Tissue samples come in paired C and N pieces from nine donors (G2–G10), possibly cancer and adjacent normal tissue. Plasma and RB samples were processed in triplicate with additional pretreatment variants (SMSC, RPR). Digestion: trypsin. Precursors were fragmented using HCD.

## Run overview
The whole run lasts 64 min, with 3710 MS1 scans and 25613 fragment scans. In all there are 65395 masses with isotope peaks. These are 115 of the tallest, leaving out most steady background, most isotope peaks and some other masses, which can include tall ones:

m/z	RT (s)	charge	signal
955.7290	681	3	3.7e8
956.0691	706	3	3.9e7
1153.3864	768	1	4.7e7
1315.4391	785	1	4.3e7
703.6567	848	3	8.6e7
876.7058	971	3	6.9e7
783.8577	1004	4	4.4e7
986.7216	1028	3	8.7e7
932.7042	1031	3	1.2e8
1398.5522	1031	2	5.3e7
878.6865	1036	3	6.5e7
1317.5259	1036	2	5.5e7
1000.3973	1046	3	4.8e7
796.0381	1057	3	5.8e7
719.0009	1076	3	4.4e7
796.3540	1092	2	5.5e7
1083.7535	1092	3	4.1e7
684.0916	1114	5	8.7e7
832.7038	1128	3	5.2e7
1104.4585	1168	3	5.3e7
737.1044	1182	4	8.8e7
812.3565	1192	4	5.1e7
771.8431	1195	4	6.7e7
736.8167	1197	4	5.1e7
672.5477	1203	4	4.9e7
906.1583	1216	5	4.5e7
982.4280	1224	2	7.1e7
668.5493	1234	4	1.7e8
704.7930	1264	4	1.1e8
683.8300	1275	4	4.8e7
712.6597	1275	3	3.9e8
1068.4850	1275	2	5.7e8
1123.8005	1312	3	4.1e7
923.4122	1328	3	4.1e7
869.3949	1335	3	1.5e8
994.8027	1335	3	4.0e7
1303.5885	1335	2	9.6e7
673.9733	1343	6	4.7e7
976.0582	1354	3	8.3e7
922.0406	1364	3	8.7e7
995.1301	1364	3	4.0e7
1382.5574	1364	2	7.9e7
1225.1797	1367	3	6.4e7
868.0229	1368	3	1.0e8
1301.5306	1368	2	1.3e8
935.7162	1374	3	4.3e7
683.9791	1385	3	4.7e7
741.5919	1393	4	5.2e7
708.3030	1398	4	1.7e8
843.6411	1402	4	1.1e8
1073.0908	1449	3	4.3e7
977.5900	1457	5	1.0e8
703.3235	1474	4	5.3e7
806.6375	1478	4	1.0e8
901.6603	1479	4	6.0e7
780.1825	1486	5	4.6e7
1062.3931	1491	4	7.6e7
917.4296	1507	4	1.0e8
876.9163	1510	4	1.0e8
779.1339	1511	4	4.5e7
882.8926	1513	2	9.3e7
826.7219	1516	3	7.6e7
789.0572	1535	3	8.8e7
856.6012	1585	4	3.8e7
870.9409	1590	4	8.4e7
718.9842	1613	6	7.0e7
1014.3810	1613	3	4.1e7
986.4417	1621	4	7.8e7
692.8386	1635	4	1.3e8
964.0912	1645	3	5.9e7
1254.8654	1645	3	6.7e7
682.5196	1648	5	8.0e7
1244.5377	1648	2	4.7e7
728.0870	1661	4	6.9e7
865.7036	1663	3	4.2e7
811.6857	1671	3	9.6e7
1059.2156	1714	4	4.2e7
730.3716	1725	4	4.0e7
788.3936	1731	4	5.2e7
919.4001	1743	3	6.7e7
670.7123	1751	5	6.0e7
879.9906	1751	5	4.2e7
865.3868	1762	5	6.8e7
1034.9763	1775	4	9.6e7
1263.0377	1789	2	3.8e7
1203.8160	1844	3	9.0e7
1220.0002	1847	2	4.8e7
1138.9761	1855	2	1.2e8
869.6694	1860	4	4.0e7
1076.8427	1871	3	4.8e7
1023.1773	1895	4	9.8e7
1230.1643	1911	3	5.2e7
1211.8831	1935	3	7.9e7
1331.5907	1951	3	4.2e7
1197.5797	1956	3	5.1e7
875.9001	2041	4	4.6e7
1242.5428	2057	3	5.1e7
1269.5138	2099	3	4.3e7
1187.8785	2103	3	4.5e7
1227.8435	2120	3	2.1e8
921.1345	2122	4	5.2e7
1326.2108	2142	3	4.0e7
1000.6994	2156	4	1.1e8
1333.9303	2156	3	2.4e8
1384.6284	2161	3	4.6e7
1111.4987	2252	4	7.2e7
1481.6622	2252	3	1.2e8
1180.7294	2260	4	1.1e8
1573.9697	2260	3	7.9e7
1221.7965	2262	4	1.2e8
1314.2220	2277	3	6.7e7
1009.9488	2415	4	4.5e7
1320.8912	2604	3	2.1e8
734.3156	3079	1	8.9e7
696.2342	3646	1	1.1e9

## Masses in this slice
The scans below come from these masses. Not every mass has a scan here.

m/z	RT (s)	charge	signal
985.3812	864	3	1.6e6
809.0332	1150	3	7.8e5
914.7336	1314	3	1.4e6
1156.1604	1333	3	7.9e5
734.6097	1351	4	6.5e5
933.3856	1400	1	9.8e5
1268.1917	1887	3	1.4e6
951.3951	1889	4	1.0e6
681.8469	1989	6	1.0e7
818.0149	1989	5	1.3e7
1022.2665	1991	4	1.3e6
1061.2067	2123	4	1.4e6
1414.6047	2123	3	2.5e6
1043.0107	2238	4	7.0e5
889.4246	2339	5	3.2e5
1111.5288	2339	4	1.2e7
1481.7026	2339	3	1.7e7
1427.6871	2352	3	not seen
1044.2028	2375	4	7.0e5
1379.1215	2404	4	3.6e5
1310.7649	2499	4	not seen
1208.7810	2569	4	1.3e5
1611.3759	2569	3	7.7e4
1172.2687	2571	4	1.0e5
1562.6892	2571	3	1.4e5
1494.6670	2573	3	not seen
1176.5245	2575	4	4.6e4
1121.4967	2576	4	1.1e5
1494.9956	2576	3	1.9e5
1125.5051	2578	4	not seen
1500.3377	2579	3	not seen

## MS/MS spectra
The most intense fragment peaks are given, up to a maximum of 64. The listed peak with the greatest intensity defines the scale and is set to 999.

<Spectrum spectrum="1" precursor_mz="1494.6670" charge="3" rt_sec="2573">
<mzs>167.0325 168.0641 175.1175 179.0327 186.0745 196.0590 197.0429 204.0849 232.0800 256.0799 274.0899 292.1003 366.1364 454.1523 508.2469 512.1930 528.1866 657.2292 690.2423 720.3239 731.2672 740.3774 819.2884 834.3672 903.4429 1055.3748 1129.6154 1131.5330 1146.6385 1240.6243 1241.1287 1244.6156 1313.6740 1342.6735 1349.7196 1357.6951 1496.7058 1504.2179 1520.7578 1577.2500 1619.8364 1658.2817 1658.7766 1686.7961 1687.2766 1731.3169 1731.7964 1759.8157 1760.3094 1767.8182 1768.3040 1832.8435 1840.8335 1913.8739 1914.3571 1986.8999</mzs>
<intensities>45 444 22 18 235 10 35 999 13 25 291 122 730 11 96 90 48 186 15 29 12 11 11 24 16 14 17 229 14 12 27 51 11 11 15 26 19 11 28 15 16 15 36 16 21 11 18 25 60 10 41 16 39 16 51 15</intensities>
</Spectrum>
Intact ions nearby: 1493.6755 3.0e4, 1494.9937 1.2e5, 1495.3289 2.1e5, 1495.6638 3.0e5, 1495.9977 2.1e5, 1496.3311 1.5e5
Fragment annotation:
175.1175: y1
508.2469: y4
720.3239: y6
834.3672: y7
1131.5330: y10
1244.6156: y11
1357.6951: y12
1520.7578: y13
1619.8364: y14
1146.6385: b10
740.3774: b7-NH3
903.4429: b8-NH3
168.0641: HexNAc-2H2O oxonium
186.0745: HexNAc-H2O oxonium
204.0849: HexNAc oxonium
274.0899: NeuAc-H2O oxonium
292.1003: NeuAc oxonium
366.1364: HexHexNAc oxonium
528.1866: Hex2HexNAc oxonium
657.2292: HexHexNAcNeuAc oxonium
1240.6243: Y1++
1504.2179: Y4++
1241.1287: Y1++ 13C
Possible sequences:
#1 LLNTTDVYLLPSLNPDGFER, glycosylated (about 2205 Da of glycan, composition uncertain)	90%

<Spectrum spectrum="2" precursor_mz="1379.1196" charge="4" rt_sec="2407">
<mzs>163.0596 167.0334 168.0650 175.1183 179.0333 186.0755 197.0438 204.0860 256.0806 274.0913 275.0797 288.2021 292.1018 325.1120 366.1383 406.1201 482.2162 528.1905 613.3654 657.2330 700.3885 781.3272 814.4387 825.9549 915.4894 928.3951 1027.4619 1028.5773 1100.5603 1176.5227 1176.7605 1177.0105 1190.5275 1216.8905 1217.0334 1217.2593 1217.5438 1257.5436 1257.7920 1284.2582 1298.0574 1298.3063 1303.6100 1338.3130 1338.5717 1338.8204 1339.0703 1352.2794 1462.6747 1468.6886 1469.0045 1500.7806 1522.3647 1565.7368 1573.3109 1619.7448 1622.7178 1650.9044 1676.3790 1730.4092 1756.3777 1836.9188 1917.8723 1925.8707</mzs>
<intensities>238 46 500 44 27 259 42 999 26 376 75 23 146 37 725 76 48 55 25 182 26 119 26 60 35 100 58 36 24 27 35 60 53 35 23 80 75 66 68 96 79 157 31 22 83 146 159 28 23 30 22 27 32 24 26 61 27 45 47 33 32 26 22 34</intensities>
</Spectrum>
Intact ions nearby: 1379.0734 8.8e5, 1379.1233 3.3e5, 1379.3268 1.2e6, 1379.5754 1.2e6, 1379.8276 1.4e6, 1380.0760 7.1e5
Fragment annotation: none
Possible sequences: unknown

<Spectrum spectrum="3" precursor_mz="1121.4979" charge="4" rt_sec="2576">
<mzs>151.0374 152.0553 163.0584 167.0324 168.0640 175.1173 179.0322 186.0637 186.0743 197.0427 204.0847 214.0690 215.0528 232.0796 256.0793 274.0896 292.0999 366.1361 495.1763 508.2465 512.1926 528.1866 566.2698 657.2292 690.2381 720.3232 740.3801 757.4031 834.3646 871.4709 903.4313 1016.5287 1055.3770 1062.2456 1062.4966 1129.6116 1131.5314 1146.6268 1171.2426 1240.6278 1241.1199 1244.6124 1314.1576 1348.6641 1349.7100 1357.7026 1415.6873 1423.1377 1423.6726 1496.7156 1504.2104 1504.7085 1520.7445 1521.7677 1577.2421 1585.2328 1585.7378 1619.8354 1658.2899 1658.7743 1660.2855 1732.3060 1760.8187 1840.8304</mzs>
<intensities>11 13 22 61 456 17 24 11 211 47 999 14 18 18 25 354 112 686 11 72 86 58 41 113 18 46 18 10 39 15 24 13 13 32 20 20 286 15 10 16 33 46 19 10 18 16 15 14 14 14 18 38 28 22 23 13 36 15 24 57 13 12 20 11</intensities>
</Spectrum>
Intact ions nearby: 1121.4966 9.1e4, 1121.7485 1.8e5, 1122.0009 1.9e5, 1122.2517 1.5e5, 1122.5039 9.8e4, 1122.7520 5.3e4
Fragment annotation:
175.1173: y1
508.2465: y4
720.3232: y6
834.3646: y7
1131.5314: y10
566.2698: y10++
1244.6124: y11
1357.7026: y12
1520.7445: y13
1619.8354: y14
757.4031: b7
1146.6268: b10
740.3801: b7-NH3
903.4313: b8-NH3
1016.5287: b9-NH3
1129.6116: b10-NH3
168.0640: HexNAc-2H2O oxonium
186.0743: HexNAc-H2O oxonium
204.0847: HexNAc oxonium
274.0896: NeuAc-H2O oxonium
292.0999: NeuAc oxonium
366.1361: HexHexNAc oxonium
512.1926: HexHexNAcFuc oxonium
528.1866: Hex2HexNAc oxonium
657.2292: HexHexNAcNeuAc oxonium
1240.6278: Y1++
1504.2104: Y4++
1585.2328: Y5++
1241.1199: Y1++ 13C
1504.7085: Y4++ 13C
1585.7378: Y5++ 13C
Possible sequences:
#1 LLNTTDVYLLPSLNPDGFER carrying about 2206 Da of N-glycan of unsettled composition	90%

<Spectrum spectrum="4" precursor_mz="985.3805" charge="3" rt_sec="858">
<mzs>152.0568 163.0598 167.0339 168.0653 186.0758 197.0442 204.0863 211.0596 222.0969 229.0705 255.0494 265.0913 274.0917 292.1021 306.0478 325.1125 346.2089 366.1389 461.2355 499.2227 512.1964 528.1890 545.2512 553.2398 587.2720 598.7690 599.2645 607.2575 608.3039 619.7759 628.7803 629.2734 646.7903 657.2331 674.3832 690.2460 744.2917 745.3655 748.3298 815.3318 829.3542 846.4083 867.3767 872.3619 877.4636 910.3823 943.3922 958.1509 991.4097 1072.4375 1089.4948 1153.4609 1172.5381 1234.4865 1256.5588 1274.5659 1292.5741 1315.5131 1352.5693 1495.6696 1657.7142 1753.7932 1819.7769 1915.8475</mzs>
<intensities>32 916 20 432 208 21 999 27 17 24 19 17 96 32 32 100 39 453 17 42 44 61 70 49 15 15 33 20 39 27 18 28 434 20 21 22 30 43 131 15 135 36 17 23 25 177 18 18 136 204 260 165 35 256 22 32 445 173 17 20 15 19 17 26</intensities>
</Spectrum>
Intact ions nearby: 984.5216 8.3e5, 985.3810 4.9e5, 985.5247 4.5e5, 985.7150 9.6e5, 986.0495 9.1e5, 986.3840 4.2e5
Fragment annotation:
346.2089: y4
461.2355: y5
608.3039: y6
745.3655: y7
846.4083: y8
629.2734: b5
744.2917: b6
815.3318: b7
872.3619: b8
943.3922: b9
168.0653: HexNAc-2H2O oxonium
186.0758: HexNAc-H2O oxonium
204.0863: HexNAc oxonium
366.1389: HexHexNAc oxonium
499.2227: Y2+++
528.1890: Hex2HexNAc oxonium
545.2512: Y0++
553.2398: Y3+++
607.2575: Y4+++
646.7903: Y1++
748.3298: Y2++
829.3542: Y3++
910.3823: Y4++
991.4097: Y5++
1089.4948: Y0
1292.5741: Y1
1495.6696: Y2
1657.7142: Y3
1819.7769: Y4
Possible sequences:
#1 NETHFDAGAK plus an N-glycan near 1865 Da; its composition is open	90%

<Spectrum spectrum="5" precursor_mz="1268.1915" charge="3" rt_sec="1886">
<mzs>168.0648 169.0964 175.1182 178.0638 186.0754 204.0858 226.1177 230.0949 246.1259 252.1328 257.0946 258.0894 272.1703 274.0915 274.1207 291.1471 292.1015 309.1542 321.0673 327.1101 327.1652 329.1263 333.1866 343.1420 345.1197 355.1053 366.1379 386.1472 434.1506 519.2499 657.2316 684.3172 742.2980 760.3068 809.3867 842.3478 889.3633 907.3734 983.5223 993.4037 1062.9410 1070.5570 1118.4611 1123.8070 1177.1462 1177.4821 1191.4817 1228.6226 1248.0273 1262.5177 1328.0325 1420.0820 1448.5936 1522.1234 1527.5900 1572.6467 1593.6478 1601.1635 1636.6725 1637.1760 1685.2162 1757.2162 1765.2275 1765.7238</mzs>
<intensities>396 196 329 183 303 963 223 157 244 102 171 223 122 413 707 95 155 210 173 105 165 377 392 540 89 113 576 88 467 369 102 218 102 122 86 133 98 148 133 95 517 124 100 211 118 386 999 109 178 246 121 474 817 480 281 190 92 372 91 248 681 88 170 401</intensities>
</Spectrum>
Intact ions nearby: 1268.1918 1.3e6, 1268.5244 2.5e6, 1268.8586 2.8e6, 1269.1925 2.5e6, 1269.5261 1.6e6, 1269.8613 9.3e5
Fragment annotation:
175.1182: y1
333.1866: y3
519.2499: y5
993.4037: y9
1527.5900: y14
842.3478: y15++
1062.9410: y20++
1191.4817: y22++
1248.0273: y23++
1328.0325: y24++
1420.0820: y26++
1448.5936: y27++
1522.1234: y28++
1572.6467: y29++
1601.1635: y30++
1636.6725: y31++
1685.2162: y32++
1123.8070: y32+++
1765.2275: y33++
1177.1462: y33+++
274.1207: b2
434.1506: b3
760.3068: b7
907.3734: b8
742.2980: b7-H2O
889.3633: b8-H2O
246.1259: a2
1262.5177: precursor-NH3+++
169.0964: internal PA
226.1177: internal PAG
230.0949: internal C[Carbamidomethyl]P-CO
258.0894: internal C[Carbamidomethyl]P
321.0673: internal C[Carbamidomethyl]C[Carbamidomethyl]
327.1101: internal PSC[Carbamidomethyl]-H2O
327.1652: internal PAGT
329.1263: internal C[Carbamidomethyl]PA
345.1197: internal PSC[Carbamidomethyl]
386.1472: internal C[Carbamidomethyl]PAG
1177.4821: y33+++ 13C
1637.1760: y31++ 13C
1765.7238: y33++ 13C
Possible sequences:
#1 LC[Carbamidomethyl]C[Carbamidomethyl]PAGTFGPSC[Carbamidomethyl]LPC[Carbamidomethyl]PGGTERPC[Carbamidomethyl]GGYGQC[Carbamidomethyl]EGEGTR	99%

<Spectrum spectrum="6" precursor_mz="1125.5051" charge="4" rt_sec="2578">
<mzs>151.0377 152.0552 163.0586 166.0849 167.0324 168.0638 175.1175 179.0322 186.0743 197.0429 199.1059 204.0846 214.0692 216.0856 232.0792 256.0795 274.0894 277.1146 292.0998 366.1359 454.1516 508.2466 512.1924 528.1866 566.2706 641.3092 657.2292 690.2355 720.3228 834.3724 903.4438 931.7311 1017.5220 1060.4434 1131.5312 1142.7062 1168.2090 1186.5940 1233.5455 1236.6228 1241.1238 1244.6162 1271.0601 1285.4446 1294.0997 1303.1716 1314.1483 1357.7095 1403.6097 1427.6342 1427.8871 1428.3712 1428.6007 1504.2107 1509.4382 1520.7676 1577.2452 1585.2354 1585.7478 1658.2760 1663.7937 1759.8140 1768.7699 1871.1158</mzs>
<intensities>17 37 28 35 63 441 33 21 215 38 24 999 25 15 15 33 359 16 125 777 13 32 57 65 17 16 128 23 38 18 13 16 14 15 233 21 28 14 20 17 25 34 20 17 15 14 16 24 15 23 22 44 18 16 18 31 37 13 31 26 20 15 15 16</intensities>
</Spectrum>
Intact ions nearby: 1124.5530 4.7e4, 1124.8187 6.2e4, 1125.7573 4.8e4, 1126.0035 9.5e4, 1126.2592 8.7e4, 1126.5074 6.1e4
Fragment annotation:
175.1175: y1
508.2466: y4
720.3228: y6
834.3724: y7
1131.5312: y10
566.2706: y10++
1244.6162: y11
1357.7095: y12
1520.7676: y13
641.3092: b6-NH3
903.4438: b8-NH3
168.0638: HexNAc-2H2O oxonium
186.0743: HexNAc-H2O oxonium
204.0846: HexNAc oxonium
274.0894: NeuAc-H2O oxonium
292.0998: NeuAc oxonium
366.1359: HexHexNAc oxonium
512.1924: HexHexNAcFuc oxonium
528.1866: Hex2HexNAc oxonium
657.2292: HexHexNAcNeuAc oxonium
1504.2107: Y4++
1585.2354: Y5++
277.1146: internal FE
1585.7478: Y5++ 13C
Possible sequences:
#1 LLNTTDVYLLPSLNPDGFER plus an N-glycan near 2222 Da; its composition is open	90%

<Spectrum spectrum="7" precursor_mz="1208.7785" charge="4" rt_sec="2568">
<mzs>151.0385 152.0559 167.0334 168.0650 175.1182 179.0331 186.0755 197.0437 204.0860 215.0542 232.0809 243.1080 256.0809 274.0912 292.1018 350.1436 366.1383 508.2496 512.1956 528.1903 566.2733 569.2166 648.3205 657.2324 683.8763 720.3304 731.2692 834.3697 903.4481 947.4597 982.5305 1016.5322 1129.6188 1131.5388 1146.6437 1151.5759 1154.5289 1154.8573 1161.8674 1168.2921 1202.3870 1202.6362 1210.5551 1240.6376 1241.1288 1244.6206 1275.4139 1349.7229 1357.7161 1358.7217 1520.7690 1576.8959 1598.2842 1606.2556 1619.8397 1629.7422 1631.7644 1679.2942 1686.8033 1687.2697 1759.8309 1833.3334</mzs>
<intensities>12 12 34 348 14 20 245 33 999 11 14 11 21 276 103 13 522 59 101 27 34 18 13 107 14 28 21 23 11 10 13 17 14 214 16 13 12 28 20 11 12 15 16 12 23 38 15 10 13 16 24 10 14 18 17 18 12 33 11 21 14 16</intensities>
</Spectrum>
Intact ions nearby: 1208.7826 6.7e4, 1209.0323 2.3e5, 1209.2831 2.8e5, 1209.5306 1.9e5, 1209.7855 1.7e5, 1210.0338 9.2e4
Fragment annotation: none
Possible sequences: unidentified

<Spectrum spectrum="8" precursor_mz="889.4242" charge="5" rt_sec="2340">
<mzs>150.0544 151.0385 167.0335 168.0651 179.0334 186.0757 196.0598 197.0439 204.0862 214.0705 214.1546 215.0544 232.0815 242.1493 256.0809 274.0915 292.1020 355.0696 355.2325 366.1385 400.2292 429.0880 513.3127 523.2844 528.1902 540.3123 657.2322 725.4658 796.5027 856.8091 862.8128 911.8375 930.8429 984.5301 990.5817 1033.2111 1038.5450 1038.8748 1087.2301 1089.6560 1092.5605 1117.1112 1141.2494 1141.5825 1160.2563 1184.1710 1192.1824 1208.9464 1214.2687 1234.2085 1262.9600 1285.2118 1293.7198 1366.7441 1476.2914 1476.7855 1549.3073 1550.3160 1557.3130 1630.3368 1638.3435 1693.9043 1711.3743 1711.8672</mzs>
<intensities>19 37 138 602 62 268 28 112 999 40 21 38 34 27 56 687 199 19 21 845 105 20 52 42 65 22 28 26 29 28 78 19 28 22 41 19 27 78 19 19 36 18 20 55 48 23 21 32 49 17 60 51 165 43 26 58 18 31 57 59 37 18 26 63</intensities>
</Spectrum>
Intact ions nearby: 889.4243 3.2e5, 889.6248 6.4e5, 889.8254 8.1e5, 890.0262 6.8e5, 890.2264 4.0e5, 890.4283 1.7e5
Fragment annotation:
400.2292: y4
513.3127: y5
725.4658: y7
796.5027: y8
990.5817: y10
1089.6560: y11
242.1493: b2
355.2325: b3
540.3123: b5
523.2844: b5-NH3
214.1546: a2
168.0651: HexNAc-2H2O oxonium
186.0757: HexNAc-H2O oxonium
204.0862: HexNAc oxonium
274.0915: NeuAc-H2O oxonium
292.1020: NeuAc oxonium
366.1385: HexHexNAc oxonium
528.1902: Hex2HexNAc oxonium
657.2322: HexHexNAcNeuAc oxonium
862.8128: Y1+++
984.5301: Y3+++
1038.5450: Y4+++
1092.5605: Y5+++
1192.1824: Y0++
1293.7198: Y1++
1366.7441: Y1+Fuc++
1476.2914: Y3++
1557.3130: Y4++
1638.3435: Y5++
1038.8748: Y4+++ 13C
1476.7855: Y3++ 13C
Possible sequences:
#1 QLINALQIN[Glycan:HexNAc4Hex5Fuc1NeuAc1]NTAVGHALVLPAGR	90%

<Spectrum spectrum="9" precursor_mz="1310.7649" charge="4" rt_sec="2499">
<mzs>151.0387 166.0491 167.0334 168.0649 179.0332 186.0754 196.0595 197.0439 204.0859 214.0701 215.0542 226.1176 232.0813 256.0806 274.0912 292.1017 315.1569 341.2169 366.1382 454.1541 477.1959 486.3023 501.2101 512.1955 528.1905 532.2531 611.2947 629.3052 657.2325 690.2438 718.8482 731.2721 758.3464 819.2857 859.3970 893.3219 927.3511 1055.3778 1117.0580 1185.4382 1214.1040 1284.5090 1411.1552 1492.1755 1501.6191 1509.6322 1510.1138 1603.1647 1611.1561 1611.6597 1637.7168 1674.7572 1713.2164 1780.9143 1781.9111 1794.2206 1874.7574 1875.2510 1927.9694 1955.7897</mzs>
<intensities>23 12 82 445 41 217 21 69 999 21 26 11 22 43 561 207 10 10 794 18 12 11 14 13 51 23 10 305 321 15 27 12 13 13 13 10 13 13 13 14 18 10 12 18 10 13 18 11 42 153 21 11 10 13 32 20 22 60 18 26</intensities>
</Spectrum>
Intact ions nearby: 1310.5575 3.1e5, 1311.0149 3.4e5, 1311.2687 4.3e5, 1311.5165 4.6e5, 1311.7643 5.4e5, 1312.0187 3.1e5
Fragment annotation:
532.2531: y4
629.3052: y5
315.1569: y5++
758.3464: y6
859.3970: y7
477.1959: b4
927.3511: b8
1185.4382: b10
1284.5090: b11
168.0649: HexNAc-2H2O oxonium
186.0754: HexNAc-H2O oxonium
204.0859: HexNAc oxonium
274.0912: NeuAc-H2O oxonium
292.1017: NeuAc oxonium
366.1382: HexHexNAc oxonium
512.1955: HexHexNAcFuc oxonium
528.1905: Hex2HexNAc oxonium
657.2325: HexHexNAcNeuAc oxonium
1509.6322: Y0++
1611.1561: Y1++
1874.7574: Y4++
226.1176: internal PQ
1611.6597: Y1++ 13C
1875.2510: Y4++ 13C
Possible sequences:
#1 SPYEMFGDEEVMC[Carbamidomethyl]LNGN[Glycan:HexNAc4Hex6Fuc1NeuAc1]WTEPPQC[Carbamidomethyl]K	90%

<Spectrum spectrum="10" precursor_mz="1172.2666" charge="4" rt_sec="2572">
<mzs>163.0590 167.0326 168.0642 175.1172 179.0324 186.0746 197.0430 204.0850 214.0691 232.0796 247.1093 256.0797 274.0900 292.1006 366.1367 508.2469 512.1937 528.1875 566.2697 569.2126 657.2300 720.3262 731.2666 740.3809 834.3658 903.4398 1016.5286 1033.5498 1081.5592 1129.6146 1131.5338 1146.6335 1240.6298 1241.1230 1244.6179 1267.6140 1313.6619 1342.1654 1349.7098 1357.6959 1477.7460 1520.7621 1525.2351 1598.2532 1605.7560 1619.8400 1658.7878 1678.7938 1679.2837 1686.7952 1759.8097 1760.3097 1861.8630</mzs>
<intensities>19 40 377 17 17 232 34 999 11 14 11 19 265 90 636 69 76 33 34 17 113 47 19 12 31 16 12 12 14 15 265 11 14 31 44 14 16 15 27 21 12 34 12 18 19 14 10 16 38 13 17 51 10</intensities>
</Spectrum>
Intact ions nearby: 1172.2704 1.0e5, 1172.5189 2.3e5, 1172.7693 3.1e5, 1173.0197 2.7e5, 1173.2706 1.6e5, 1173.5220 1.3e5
Fragment annotation:
175.1172: y1
508.2469: y4
720.3262: y6
834.3658: y7
1131.5338: y10
566.2697: y10++
1244.6179: y11
1357.6959: y12
1520.7621: y13
1619.8400: y14
1033.5498: b9
1146.6335: b10
740.3809: b7-NH3
903.4398: b8-NH3
1016.5286: b9-NH3
1129.6146: b10-NH3
168.0642: HexNAc-2H2O oxonium
186.0746: HexNAc-H2O oxonium
204.0850: HexNAc oxonium
274.0900: NeuAc-H2O oxonium
292.1006: NeuAc oxonium
366.1367: HexHexNAc oxonium
512.1937: HexHexNAcFuc oxonium
528.1875: Hex2HexNAc oxonium
657.2300: HexHexNAcNeuAc oxonium
1240.6298: Y1++
1313.6619: Y1+Fuc++
1342.1654: Y2++
1241.1230: Y1++ 13C
Possible sequences:
#1 LLNTTDVYLLPSLNPDGFER, glycosylated (about 2409 Da of glycan, composition uncertain)	90%

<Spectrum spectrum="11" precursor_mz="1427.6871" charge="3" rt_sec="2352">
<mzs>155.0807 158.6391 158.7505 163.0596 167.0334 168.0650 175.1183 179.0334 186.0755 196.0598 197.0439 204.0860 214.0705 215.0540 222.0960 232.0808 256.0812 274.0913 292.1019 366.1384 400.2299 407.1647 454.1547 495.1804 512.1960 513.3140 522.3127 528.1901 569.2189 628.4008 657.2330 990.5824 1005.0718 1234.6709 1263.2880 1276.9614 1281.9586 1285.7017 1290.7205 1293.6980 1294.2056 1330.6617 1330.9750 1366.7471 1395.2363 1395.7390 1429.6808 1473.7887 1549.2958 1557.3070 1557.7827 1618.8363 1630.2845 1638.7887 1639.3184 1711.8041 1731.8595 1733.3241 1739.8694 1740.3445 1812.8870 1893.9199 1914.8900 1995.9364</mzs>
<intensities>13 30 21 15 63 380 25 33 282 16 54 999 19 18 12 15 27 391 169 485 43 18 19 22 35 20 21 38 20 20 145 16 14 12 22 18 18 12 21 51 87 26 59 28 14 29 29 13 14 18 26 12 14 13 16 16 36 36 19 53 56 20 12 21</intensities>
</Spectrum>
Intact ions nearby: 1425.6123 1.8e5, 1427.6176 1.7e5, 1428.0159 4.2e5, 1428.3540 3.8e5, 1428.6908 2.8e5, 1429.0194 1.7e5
Fragment annotation: none
Possible sequences: no confident match

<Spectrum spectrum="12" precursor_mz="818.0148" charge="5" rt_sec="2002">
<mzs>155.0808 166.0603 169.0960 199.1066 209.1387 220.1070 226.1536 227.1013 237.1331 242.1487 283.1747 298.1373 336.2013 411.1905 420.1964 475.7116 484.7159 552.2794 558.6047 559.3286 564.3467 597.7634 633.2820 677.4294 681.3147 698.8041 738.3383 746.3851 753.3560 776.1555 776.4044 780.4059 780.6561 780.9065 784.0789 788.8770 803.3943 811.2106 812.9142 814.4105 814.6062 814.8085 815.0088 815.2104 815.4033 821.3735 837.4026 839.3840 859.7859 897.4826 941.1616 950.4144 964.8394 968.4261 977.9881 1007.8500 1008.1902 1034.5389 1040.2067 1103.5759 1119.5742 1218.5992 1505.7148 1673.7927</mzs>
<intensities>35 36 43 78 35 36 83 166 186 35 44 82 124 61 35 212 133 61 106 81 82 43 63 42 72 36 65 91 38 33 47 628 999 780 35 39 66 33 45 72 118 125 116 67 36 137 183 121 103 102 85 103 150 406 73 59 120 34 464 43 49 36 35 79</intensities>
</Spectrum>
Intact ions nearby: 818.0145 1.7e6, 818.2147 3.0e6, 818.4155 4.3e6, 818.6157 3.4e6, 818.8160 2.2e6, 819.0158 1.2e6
Fragment annotation:
559.3286: y5
803.3943: y7
1103.5759: y10
1218.5992: y11
1505.7148: y14
753.3560: y14++
788.8770: y15++
1673.7927: y16
837.4026: y16++
558.6047: y16+++
977.9881: y19++
746.3851: y22+++
784.0789: y23+++
859.7859: y25+++
897.4826: y26+++
941.1616: y27+++
964.8394: y28+++
1007.8500: y29+++
1040.2067: y30+++
237.1331: b2
336.2013: b3
552.2794: b5
681.3147: b6
738.3383: b7
839.3840: b8
420.1964: b8++
968.4261: b9
484.7159: b9++
597.7634: b11++
633.2820: b12++
698.8041: b13++
821.3735: b8-H2O
411.1905: b8-H2O++
950.4144: b9-H2O
475.7116: b9-H2O++
209.1387: a2
814.4105: precursor-H2O^5
814.6062: precursor-NH3^5
155.0808: internal GP
169.0960: internal PA
199.1066: internal EP-CO
226.1536: internal PK
227.1013: internal EP
242.1487: internal LQ
283.1747: internal GPK
298.1373: internal PEA
814.8085: precursor-NH3^5 13C
815.0088: precursor-NH3^5 13C2
815.2104: precursor-NH3^5 13C3
1008.1902: y29+++ 13C
Possible sequences:
#1 VHVSEEGTEPEAMLQVLGPKPALPAGTEDTAKEDAANRK	99%

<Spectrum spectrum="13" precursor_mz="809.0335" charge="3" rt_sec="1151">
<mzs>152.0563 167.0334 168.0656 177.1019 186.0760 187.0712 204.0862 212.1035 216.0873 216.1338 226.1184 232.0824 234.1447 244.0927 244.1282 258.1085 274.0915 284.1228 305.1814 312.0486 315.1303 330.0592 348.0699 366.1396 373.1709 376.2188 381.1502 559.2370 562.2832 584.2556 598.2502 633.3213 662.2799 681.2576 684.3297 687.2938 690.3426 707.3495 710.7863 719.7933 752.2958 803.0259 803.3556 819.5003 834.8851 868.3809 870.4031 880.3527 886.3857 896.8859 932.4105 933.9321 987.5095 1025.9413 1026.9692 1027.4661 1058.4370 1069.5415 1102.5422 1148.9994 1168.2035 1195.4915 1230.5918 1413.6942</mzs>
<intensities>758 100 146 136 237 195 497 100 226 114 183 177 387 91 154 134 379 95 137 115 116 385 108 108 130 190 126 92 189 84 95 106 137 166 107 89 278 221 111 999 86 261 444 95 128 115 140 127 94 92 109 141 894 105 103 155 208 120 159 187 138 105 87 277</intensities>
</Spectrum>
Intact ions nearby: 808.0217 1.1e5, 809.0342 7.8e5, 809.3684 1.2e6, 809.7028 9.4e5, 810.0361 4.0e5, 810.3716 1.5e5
Fragment annotation:
562.2832: y5
933.9321: y17++
1026.9692: y19++
1148.9994: y21++
244.0927: b2
803.0259: precursor-H2O+++
803.3556: precursor-NH3+++
1027.4661: y19++ 13C
Possible sequences:
#1 QDEADAALQMITVSM[Oxidation]QDASEQK	25%
#2 QDEADAALQM[Oxidation]ITVSMQDASEQK	20%
#3 QVNMEESVAEIM[Oxidation]SQLGTDENGK	5%

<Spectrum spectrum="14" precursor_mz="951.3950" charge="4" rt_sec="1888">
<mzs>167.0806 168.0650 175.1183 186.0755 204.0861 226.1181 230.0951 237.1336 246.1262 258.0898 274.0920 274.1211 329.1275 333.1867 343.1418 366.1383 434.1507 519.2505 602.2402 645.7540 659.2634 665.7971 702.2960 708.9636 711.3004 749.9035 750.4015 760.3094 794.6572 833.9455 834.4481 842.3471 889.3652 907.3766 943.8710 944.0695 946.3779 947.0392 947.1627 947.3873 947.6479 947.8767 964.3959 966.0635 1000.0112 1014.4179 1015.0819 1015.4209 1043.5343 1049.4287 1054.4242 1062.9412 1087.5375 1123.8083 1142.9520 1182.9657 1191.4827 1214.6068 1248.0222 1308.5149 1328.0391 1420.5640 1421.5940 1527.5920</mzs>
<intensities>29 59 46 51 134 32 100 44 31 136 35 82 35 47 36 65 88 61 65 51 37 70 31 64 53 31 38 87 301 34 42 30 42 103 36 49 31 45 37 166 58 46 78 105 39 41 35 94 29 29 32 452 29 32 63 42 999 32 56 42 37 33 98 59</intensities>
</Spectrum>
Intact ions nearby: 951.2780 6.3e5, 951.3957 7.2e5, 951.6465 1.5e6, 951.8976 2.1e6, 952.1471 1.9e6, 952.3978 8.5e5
Same neutral mass as scan 5, at another charge and at about the same time. Recurring here: scan 5's y5, y14, y15++, y20++, y22++, y23++, y24++ and y32+++.
Fragment annotation:
175.1183: y1
333.1867: y3
519.2505: y5
1527.5920: y14
842.3471: y15++
1014.4179: y19++
1062.9412: y20++
708.9636: y20+++
1142.9520: y21++
1191.4827: y22++
794.6572: y22+++
1248.0222: y23++
1328.0391: y24++
966.0635: y27+++
1015.0819: y28+++
1123.8083: y32+++
274.1211: b2
434.1507: b3
602.2402: b5
659.2634: b6
760.3094: b7
907.3766: b8
964.3959: b9
1308.5149: b12
1421.5940: b13
1054.4242: y20-NH3++
1182.9657: y22-NH3++
889.3652: b8-H2O
246.1262: a2
226.1181: internal PAG
230.0951: internal C[Carbamidomethyl]P-CO
258.0898: internal C[Carbamidomethyl]P
329.1275: internal C[Carbamidomethyl]PA
1015.4209: y28+++ 13C
Possible sequences:
#1 LC[Carbamidomethyl]C[Carbamidomethyl]PAGTFGPSC[Carbamidomethyl]LPC[Carbamidomethyl]PGGTERPC[Carbamidomethyl]GGYGQC[Carbamidomethyl]EGEGTR	99%

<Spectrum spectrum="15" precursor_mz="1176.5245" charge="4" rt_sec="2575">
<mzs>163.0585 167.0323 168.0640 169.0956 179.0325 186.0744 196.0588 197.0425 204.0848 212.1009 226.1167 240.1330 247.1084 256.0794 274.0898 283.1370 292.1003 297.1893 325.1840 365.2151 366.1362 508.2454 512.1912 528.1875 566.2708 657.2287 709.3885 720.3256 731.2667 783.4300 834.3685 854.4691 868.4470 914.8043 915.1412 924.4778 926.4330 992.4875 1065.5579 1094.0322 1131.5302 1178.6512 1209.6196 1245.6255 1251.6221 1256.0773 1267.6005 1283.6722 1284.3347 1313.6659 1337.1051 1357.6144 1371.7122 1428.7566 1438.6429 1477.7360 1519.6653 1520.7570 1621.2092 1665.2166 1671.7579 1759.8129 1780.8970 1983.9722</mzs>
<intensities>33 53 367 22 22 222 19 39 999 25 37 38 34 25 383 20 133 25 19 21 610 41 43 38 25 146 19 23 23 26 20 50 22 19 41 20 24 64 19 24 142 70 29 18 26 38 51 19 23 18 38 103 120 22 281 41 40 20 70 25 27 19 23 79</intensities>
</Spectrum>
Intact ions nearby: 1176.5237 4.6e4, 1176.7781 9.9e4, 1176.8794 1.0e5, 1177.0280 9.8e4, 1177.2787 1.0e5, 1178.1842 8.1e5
Fragment annotation: none
Possible sequences: unknown

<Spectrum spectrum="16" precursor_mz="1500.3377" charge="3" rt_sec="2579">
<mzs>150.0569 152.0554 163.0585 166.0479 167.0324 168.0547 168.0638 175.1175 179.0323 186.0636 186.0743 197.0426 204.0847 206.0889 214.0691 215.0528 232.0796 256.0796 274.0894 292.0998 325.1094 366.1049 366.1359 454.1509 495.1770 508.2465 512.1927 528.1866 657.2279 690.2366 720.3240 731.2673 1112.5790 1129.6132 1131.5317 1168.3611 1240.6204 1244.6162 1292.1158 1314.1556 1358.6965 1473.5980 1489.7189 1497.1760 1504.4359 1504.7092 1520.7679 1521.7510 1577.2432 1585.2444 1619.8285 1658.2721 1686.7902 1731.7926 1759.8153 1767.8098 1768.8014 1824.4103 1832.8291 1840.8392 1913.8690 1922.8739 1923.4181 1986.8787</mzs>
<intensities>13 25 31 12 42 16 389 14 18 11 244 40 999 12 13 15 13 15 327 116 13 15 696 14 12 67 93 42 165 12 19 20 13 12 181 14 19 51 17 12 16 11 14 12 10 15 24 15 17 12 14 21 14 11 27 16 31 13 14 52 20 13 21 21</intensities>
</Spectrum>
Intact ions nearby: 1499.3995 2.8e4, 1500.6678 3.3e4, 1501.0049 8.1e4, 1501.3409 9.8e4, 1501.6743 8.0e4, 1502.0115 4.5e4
Fragment annotation:
175.1175: y1
508.2465: y4
720.3240: y6
1131.5317: y10
1244.6162: y11
1520.7679: y13
1619.8285: y14
1129.6132: b10-NH3
168.0638: HexNAc-2H2O oxonium
186.0743: HexNAc-H2O oxonium
204.0847: HexNAc oxonium
274.0894: NeuAc-H2O oxonium
292.0998: NeuAc oxonium
366.1359: HexHexNAc oxonium
512.1927: HexHexNAcFuc oxonium
528.1866: Hex2HexNAc oxonium
657.2279: HexHexNAcNeuAc oxonium
1240.6204: Y1++
1585.2444: Y5++
Possible sequences:
#1 LLNTTDVYLLPSLNPDGFER, glycosylated (about 2222 Da of glycan, composition uncertain)	90%

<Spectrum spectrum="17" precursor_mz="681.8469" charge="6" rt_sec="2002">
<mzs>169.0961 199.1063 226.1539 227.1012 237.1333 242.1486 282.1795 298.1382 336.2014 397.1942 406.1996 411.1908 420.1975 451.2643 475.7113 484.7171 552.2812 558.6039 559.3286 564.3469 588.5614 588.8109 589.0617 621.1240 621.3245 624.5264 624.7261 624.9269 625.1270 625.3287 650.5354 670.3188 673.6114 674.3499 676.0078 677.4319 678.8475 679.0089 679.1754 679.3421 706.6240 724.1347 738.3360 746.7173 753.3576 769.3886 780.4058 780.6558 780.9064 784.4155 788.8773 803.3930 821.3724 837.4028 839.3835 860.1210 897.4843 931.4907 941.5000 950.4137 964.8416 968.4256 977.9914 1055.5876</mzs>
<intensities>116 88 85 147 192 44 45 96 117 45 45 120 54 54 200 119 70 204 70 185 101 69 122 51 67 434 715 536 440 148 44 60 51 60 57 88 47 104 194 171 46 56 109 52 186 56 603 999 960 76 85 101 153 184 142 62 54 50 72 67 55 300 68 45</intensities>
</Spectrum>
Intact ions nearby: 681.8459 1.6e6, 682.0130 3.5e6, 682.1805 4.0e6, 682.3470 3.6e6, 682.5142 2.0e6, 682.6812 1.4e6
The same neutral mass as scan 12, at another charge and at about the same time. The peaks in common include scan 12's y7, y14++, y15++, y16++, y16+++, y19++, y26+++ and y28+++.
Fragment annotation:
559.3286: y5
674.3499: y6
803.3930: y7
931.4907: y8
753.3576: y14++
788.8773: y15++
837.4028: y16++
558.6039: y16+++
977.9914: y19++
897.4843: y26+++
964.8416: y28+++
237.1333: b2
336.2014: b3
738.3360: b7
839.3835: b8
420.1975: b8++
968.4256: b9
484.7171: b9++
821.3724: b8-H2O
411.1908: b8-H2O++
950.4137: b9-H2O
475.7113: b9-H2O++
678.8475: precursor-H2O^6
679.0089: precursor-NH3^6
282.1795: internal PAL
298.1382: internal PEA
670.3188: internal PEAMLQ
679.1754: precursor-NH3^6 13C
679.3421: precursor-NH3^6 13C2
Possible sequences:
#1 VHVSEEGTEPEAMLQVLGPKPALPAGTEDTAKEDAANRK	90%

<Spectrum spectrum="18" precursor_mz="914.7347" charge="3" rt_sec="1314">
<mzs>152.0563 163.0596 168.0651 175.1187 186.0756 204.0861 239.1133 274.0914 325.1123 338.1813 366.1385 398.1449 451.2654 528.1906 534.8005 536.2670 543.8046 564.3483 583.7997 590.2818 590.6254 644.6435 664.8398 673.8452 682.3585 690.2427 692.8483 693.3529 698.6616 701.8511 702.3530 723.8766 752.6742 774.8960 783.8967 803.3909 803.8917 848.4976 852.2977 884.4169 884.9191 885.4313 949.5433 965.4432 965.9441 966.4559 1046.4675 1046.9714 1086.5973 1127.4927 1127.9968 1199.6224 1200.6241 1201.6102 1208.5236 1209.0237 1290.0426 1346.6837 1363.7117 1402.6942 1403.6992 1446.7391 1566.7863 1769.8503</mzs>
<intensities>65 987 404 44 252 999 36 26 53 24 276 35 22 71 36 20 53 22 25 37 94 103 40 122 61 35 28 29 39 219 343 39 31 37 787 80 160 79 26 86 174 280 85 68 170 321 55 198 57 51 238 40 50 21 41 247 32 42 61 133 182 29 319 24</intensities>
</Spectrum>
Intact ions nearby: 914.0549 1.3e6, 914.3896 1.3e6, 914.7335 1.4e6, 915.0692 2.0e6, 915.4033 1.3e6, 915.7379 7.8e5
Fragment annotation:
175.1187: y1
338.1813: y2
451.2654: y3
564.3483: y4
848.4976: y7
949.5433: y8
1086.5973: y9
543.8046: y9++
534.8005: y9-H2O++
398.1449: b3-NH3
168.0651: HexNAc-2H2O oxonium
186.0756: HexNAc-H2O oxonium
204.0861: HexNAc oxonium
366.1385: HexHexNAc oxonium
528.1906: Hex2HexNAc oxonium
590.6254: Y2+++
644.6435: Y3+++
682.3585: Y0++
698.6616: Y4+++
752.6742: Y5+++
783.8967: Y1++
885.4313: Y2++
966.4559: Y3++
1363.7117: Y0
1566.7863: Y1
1769.8503: Y2
239.1133: internal HT
Possible sequences:
#1 YN[Glycan:HexNAc2Hex6]HTGQVIIYR	90%

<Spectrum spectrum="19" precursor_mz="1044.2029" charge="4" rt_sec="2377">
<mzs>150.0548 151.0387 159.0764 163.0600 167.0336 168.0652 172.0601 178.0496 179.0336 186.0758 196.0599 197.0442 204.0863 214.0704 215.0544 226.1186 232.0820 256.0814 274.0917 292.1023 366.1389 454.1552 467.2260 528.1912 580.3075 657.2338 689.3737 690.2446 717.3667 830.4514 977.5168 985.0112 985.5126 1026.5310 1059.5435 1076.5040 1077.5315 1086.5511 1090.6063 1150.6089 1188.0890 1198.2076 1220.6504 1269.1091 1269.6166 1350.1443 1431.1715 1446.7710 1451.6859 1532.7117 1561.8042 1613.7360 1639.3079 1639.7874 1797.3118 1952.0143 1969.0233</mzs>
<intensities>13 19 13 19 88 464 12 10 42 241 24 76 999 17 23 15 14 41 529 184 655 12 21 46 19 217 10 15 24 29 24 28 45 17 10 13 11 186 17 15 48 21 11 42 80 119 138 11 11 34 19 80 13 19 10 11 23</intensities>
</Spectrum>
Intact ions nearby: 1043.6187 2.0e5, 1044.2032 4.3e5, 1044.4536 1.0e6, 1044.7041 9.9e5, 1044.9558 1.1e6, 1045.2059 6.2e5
Fragment annotation:
467.2260: b4
580.3075: b5
717.3667: b6
830.4514: b7
977.5168: b8
1090.6063: b9
1446.7710: b12
1561.8042: b13
689.3737: a6
168.0652: HexNAc-2H2O oxonium
186.0758: HexNAc-H2O oxonium
204.0863: HexNAc oxonium
274.0917: NeuAc-H2O oxonium
292.1023: NeuAc oxonium
366.1389: HexHexNAc oxonium
528.1912: Hex2HexNAc oxonium
657.2338: HexHexNAcNeuAc oxonium
985.0112: Y0++
1086.5511: Y1++
1188.0890: Y2++
1269.1091: Y3++
1350.1443: Y4++
1431.1715: Y5++
1969.0233: Y0
985.5126: Y0++ 13C
1269.6166: Y3++ 13C
Possible sequences:
#1 TIHDLHLFIENIDFN[Glycan:HexNAc4Hex5NeuAc2]K	90%

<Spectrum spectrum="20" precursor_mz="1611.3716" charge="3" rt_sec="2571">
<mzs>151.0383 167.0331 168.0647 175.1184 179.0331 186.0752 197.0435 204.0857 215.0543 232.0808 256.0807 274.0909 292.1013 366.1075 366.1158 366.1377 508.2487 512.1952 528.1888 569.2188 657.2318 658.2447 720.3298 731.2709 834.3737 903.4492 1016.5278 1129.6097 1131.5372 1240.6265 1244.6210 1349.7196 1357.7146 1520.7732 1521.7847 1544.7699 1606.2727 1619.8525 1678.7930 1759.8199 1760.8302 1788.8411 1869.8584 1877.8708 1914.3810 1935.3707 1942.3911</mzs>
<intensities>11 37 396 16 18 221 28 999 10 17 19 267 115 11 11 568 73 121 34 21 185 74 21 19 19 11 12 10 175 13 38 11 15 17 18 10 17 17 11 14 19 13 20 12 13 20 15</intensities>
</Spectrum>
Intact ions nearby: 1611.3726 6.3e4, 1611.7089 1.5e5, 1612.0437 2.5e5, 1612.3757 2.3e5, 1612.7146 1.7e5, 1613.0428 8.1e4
Fragment annotation: none
Possible sequences: unidentified

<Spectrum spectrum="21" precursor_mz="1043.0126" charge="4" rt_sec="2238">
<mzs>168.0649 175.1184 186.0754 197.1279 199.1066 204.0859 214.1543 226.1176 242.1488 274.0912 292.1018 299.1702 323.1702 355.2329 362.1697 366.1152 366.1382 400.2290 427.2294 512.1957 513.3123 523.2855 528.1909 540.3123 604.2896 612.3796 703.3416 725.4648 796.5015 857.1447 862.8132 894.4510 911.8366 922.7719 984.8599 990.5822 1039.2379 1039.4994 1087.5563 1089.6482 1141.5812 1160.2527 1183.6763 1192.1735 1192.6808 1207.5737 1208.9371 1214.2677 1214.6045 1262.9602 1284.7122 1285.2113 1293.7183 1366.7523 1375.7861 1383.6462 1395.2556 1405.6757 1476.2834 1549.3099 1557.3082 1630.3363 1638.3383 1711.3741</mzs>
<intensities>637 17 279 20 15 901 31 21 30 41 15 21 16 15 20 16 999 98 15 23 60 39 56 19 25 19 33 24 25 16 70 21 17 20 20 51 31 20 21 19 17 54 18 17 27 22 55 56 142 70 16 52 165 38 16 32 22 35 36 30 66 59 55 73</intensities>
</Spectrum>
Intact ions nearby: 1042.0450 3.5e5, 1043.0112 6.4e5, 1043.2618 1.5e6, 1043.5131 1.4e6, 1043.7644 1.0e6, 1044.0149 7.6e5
Fragment annotation:
175.1184: y1
400.2290: y4
513.3123: y5
612.3796: y6
725.4648: y7
796.5015: y8
990.5822: y10
1089.6482: y11
1375.7861: y14
242.1488: b2
355.2329: b3
540.3123: b5
523.2855: b5-NH3
214.1543: a2
168.0649: HexNAc-2H2O oxonium
186.0754: HexNAc-H2O oxonium
204.0859: HexNAc oxonium
366.1382: HexHexNAc oxonium
528.1909: Hex2HexNAc oxonium
862.8132: Y1+++
1192.1735: Y0++
1293.7183: Y1++
1395.2556: Y2++
1476.2834: Y3++
1557.3082: Y4++
1638.3383: Y5++
226.1176: internal PAG
299.1702: internal INA
427.2294: internal NALQ
1192.6808: Y0++ 13C
Possible sequences:
#1 QLINALQINNTAVGHALVLPAGR plus an N-glycan near 1785 Da; its composition is open, taking the precursor as the M+1 isotope peak	90%

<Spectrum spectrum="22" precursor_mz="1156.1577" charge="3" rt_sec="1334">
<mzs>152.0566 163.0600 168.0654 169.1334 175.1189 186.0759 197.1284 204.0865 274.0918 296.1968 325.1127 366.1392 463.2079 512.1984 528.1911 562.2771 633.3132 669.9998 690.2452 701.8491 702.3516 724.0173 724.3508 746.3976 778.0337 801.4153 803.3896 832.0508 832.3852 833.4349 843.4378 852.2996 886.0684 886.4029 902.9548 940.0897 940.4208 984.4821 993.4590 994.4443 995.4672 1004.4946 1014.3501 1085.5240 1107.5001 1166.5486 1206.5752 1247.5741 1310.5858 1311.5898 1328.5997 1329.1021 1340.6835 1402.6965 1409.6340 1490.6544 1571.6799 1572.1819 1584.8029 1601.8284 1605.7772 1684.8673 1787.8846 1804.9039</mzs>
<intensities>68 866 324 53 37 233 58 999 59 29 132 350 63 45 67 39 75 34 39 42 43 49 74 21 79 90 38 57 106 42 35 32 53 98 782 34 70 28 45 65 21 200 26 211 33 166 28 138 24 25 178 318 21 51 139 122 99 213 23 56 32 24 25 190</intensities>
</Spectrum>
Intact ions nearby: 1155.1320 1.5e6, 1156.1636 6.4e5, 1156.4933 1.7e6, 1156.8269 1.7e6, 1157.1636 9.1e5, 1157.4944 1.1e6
Fragment annotation:
175.1189: y1
463.2079: y3
562.2771: y4
633.3132: y5
746.3976: y6
833.4349: y7
993.4590: y8
1107.5001: y9
1206.5752: y10
1402.6965: y12
701.8491: y12++
168.0654: HexNAc-2H2O oxonium
186.0759: HexNAc-H2O oxonium
204.0865: HexNAc oxonium
366.1392: HexHexNAc oxonium
528.1911: Hex2HexNAc oxonium
669.9998: Y2+++
724.0173: Y3+++
778.0337: Y4+++
801.4153: Y0++
832.0508: Y5+++
902.9548: Y1++
1004.4946: Y2++
1085.5240: Y3++
1166.5486: Y4++
1247.5741: Y5++
1601.8284: Y0
1804.9039: Y1
169.1334: internal PV-CO
197.1284: internal PV
296.1968: internal PVV
702.3516: y12++ 13C
724.3508: Y3+++ 13C
832.3852: Y5+++ 13C
Possible sequences:
#1 KAPVVNC[Carbamidomethyl]SIAVC[Carbamidomethyl]QR carrying about 1865 Da of N-glycan of unsettled composition	90%

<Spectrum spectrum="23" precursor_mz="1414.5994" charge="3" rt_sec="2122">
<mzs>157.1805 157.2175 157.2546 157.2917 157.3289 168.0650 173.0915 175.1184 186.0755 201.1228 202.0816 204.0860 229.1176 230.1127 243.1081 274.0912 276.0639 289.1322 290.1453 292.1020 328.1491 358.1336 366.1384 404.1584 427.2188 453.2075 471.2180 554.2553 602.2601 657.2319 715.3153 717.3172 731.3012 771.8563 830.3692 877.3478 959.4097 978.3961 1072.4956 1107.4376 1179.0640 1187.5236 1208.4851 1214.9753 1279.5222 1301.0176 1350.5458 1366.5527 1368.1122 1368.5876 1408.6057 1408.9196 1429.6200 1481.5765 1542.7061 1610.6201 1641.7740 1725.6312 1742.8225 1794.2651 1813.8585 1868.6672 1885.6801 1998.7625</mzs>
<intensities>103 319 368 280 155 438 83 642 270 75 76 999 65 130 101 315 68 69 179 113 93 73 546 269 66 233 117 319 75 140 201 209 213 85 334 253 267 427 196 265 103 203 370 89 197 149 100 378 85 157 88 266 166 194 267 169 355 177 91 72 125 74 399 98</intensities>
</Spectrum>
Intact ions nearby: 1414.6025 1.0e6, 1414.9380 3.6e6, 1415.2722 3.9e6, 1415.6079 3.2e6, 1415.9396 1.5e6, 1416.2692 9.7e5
Fragment annotation:
175.1184: y1
290.1453: y2
453.2075: y3
554.2553: y4
717.3172: y5
877.3478: y6
978.3961: y7
1107.4376: y8
1208.4851: y9
1279.5222: y10
1366.5527: y11
1481.5765: y12
1610.6201: y13
1885.6801: y15
1998.7625: y16
1214.9753: y20++
1301.0176: y22++
1350.5458: y23++
289.1322: b2
404.1584: b3
602.2601: b5
731.3012: b6
830.3692: b7
959.4097: b8
1072.4956: b9
1187.5236: b10
1429.6200: b12
715.3153: b12++
1542.7061: b13
771.8563: b13++
1641.7740: b14
1742.8225: b15
1813.8585: b16
1179.0640: b21++
1868.6672: y15-NH3
1408.6057: precursor-H2O+++
1408.9196: precursor-NH3+++
173.0915: internal TA
201.1228: internal VT
202.0816: internal SN
229.1176: internal EV
230.1127: internal TQ
243.1081: internal NQ
276.0639: internal C[Carbamidomethyl]D
328.1491: internal PTE
358.1336: internal DNQ
427.2188: internal PTEV
471.2180: internal LDNQ
Possible sequences:
#1 KC[Carbamidomethyl]DPTEVELDNQIVTATQSNIC[Carbamidomethyl]DEDSATETC[Carbamidomethyl]YTYDR	90%

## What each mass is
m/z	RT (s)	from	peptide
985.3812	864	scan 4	NETHFDAGAK plus an N-glycan near 1865 Da; its composition is open
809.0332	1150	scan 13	QDEADAALQMITVSM[Oxidation]QDASEQK (only a guess)
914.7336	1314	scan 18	YN[Glycan:HexNAc2Hex6]HTGQVIIYR
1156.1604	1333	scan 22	KAPVVNC[Carbamidomethyl]SIAVC[Carbamidomethyl]QR, glycosylated (about 1865 Da of glycan, composition uncertain)
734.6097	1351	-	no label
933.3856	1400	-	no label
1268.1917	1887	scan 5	LC[Carbamidomethyl]C[Carbamidomethyl]PAGTFGPSC[Carbamidomethyl]LPC[Carbamidomethyl]PGGTERPC[Carbamidomethyl]GGYGQC[Carbamidomethyl]EGEGTR
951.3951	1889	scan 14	LC[Carbamidomethyl]C[Carbamidomethyl]PAGTFGPSC[Carbamidomethyl]LPC[Carbamidomethyl]PGGTERPC[Carbamidomethyl]GGYGQC[Carbamidomethyl]EGEGTR
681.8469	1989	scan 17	VHVSEEGTEPEAMLQVLGPKPALPAGTEDTAKEDAANRK
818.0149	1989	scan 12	VHVSEEGTEPEAMLQVLGPKPALPAGTEDTAKEDAANRK
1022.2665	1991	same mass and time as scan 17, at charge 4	VHVSEEGTEPEAMLQVLGPKPALPAGTEDTAKEDAANRK
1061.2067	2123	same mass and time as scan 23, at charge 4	KC[Carbamidomethyl]DPTEVELDNQIVTATQSNIC[Carbamidomethyl]DEDSATETC[Carbamidomethyl]YTYDR
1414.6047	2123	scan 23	KC[Carbamidomethyl]DPTEVELDNQIVTATQSNIC[Carbamidomethyl]DEDSATETC[Carbamidomethyl]YTYDR
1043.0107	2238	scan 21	QLINALQINNTAVGHALVLPAGR carrying about 1785 Da of N-glycan of unsettled composition, taking the precursor as the M+1 isotope peak
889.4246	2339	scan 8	QLINALQIN[Glycan:HexNAc4Hex5Fuc1NeuAc1]NTAVGHALVLPAGR
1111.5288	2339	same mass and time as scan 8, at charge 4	QLINALQIN[Glycan:HexNAc4Hex5Fuc1NeuAc1]NTAVGHALVLPAGR
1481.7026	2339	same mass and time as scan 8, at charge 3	QLINALQIN[Glycan:HexNAc4Hex5Fuc1NeuAc1]NTAVGHALVLPAGR
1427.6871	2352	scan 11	no label
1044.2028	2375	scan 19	TIHDLHLFIENIDFN[Glycan:HexNAc4Hex5NeuAc2]K
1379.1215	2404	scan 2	no label
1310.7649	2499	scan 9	SPYEMFGDEEVMC[Carbamidomethyl]LNGN[Glycan:HexNAc4Hex6Fuc1NeuAc1]WTEPPQC[Carbamidomethyl]K
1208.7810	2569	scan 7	no label
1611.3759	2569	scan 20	no label
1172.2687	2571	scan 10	LLNTTDVYLLPSLNPDGFER plus an N-glycan near 2409 Da; its composition is open
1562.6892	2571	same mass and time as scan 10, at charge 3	LLNTTDVYLLPSLNPDGFER with an N-glycan of about 2409 Da, composition not settled
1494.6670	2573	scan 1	LLNTTDVYLLPSLNPDGFER, glycosylated (about 2205 Da of glycan, composition uncertain)
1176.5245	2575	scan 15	no label
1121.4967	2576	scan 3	LLNTTDVYLLPSLNPDGFER carrying about 2206 Da of N-glycan of unsettled composition
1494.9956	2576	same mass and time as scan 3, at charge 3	LLNTTDVYLLPSLNPDGFER plus an N-glycan near 2206 Da; its composition is open
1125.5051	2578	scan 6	LLNTTDVYLLPSLNPDGFER, glycosylated (about 2222 Da of glycan, composition uncertain)
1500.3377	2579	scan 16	LLNTTDVYLLPSLNPDGFER, glycosylated (about 2222 Da of glycan, composition uncertain)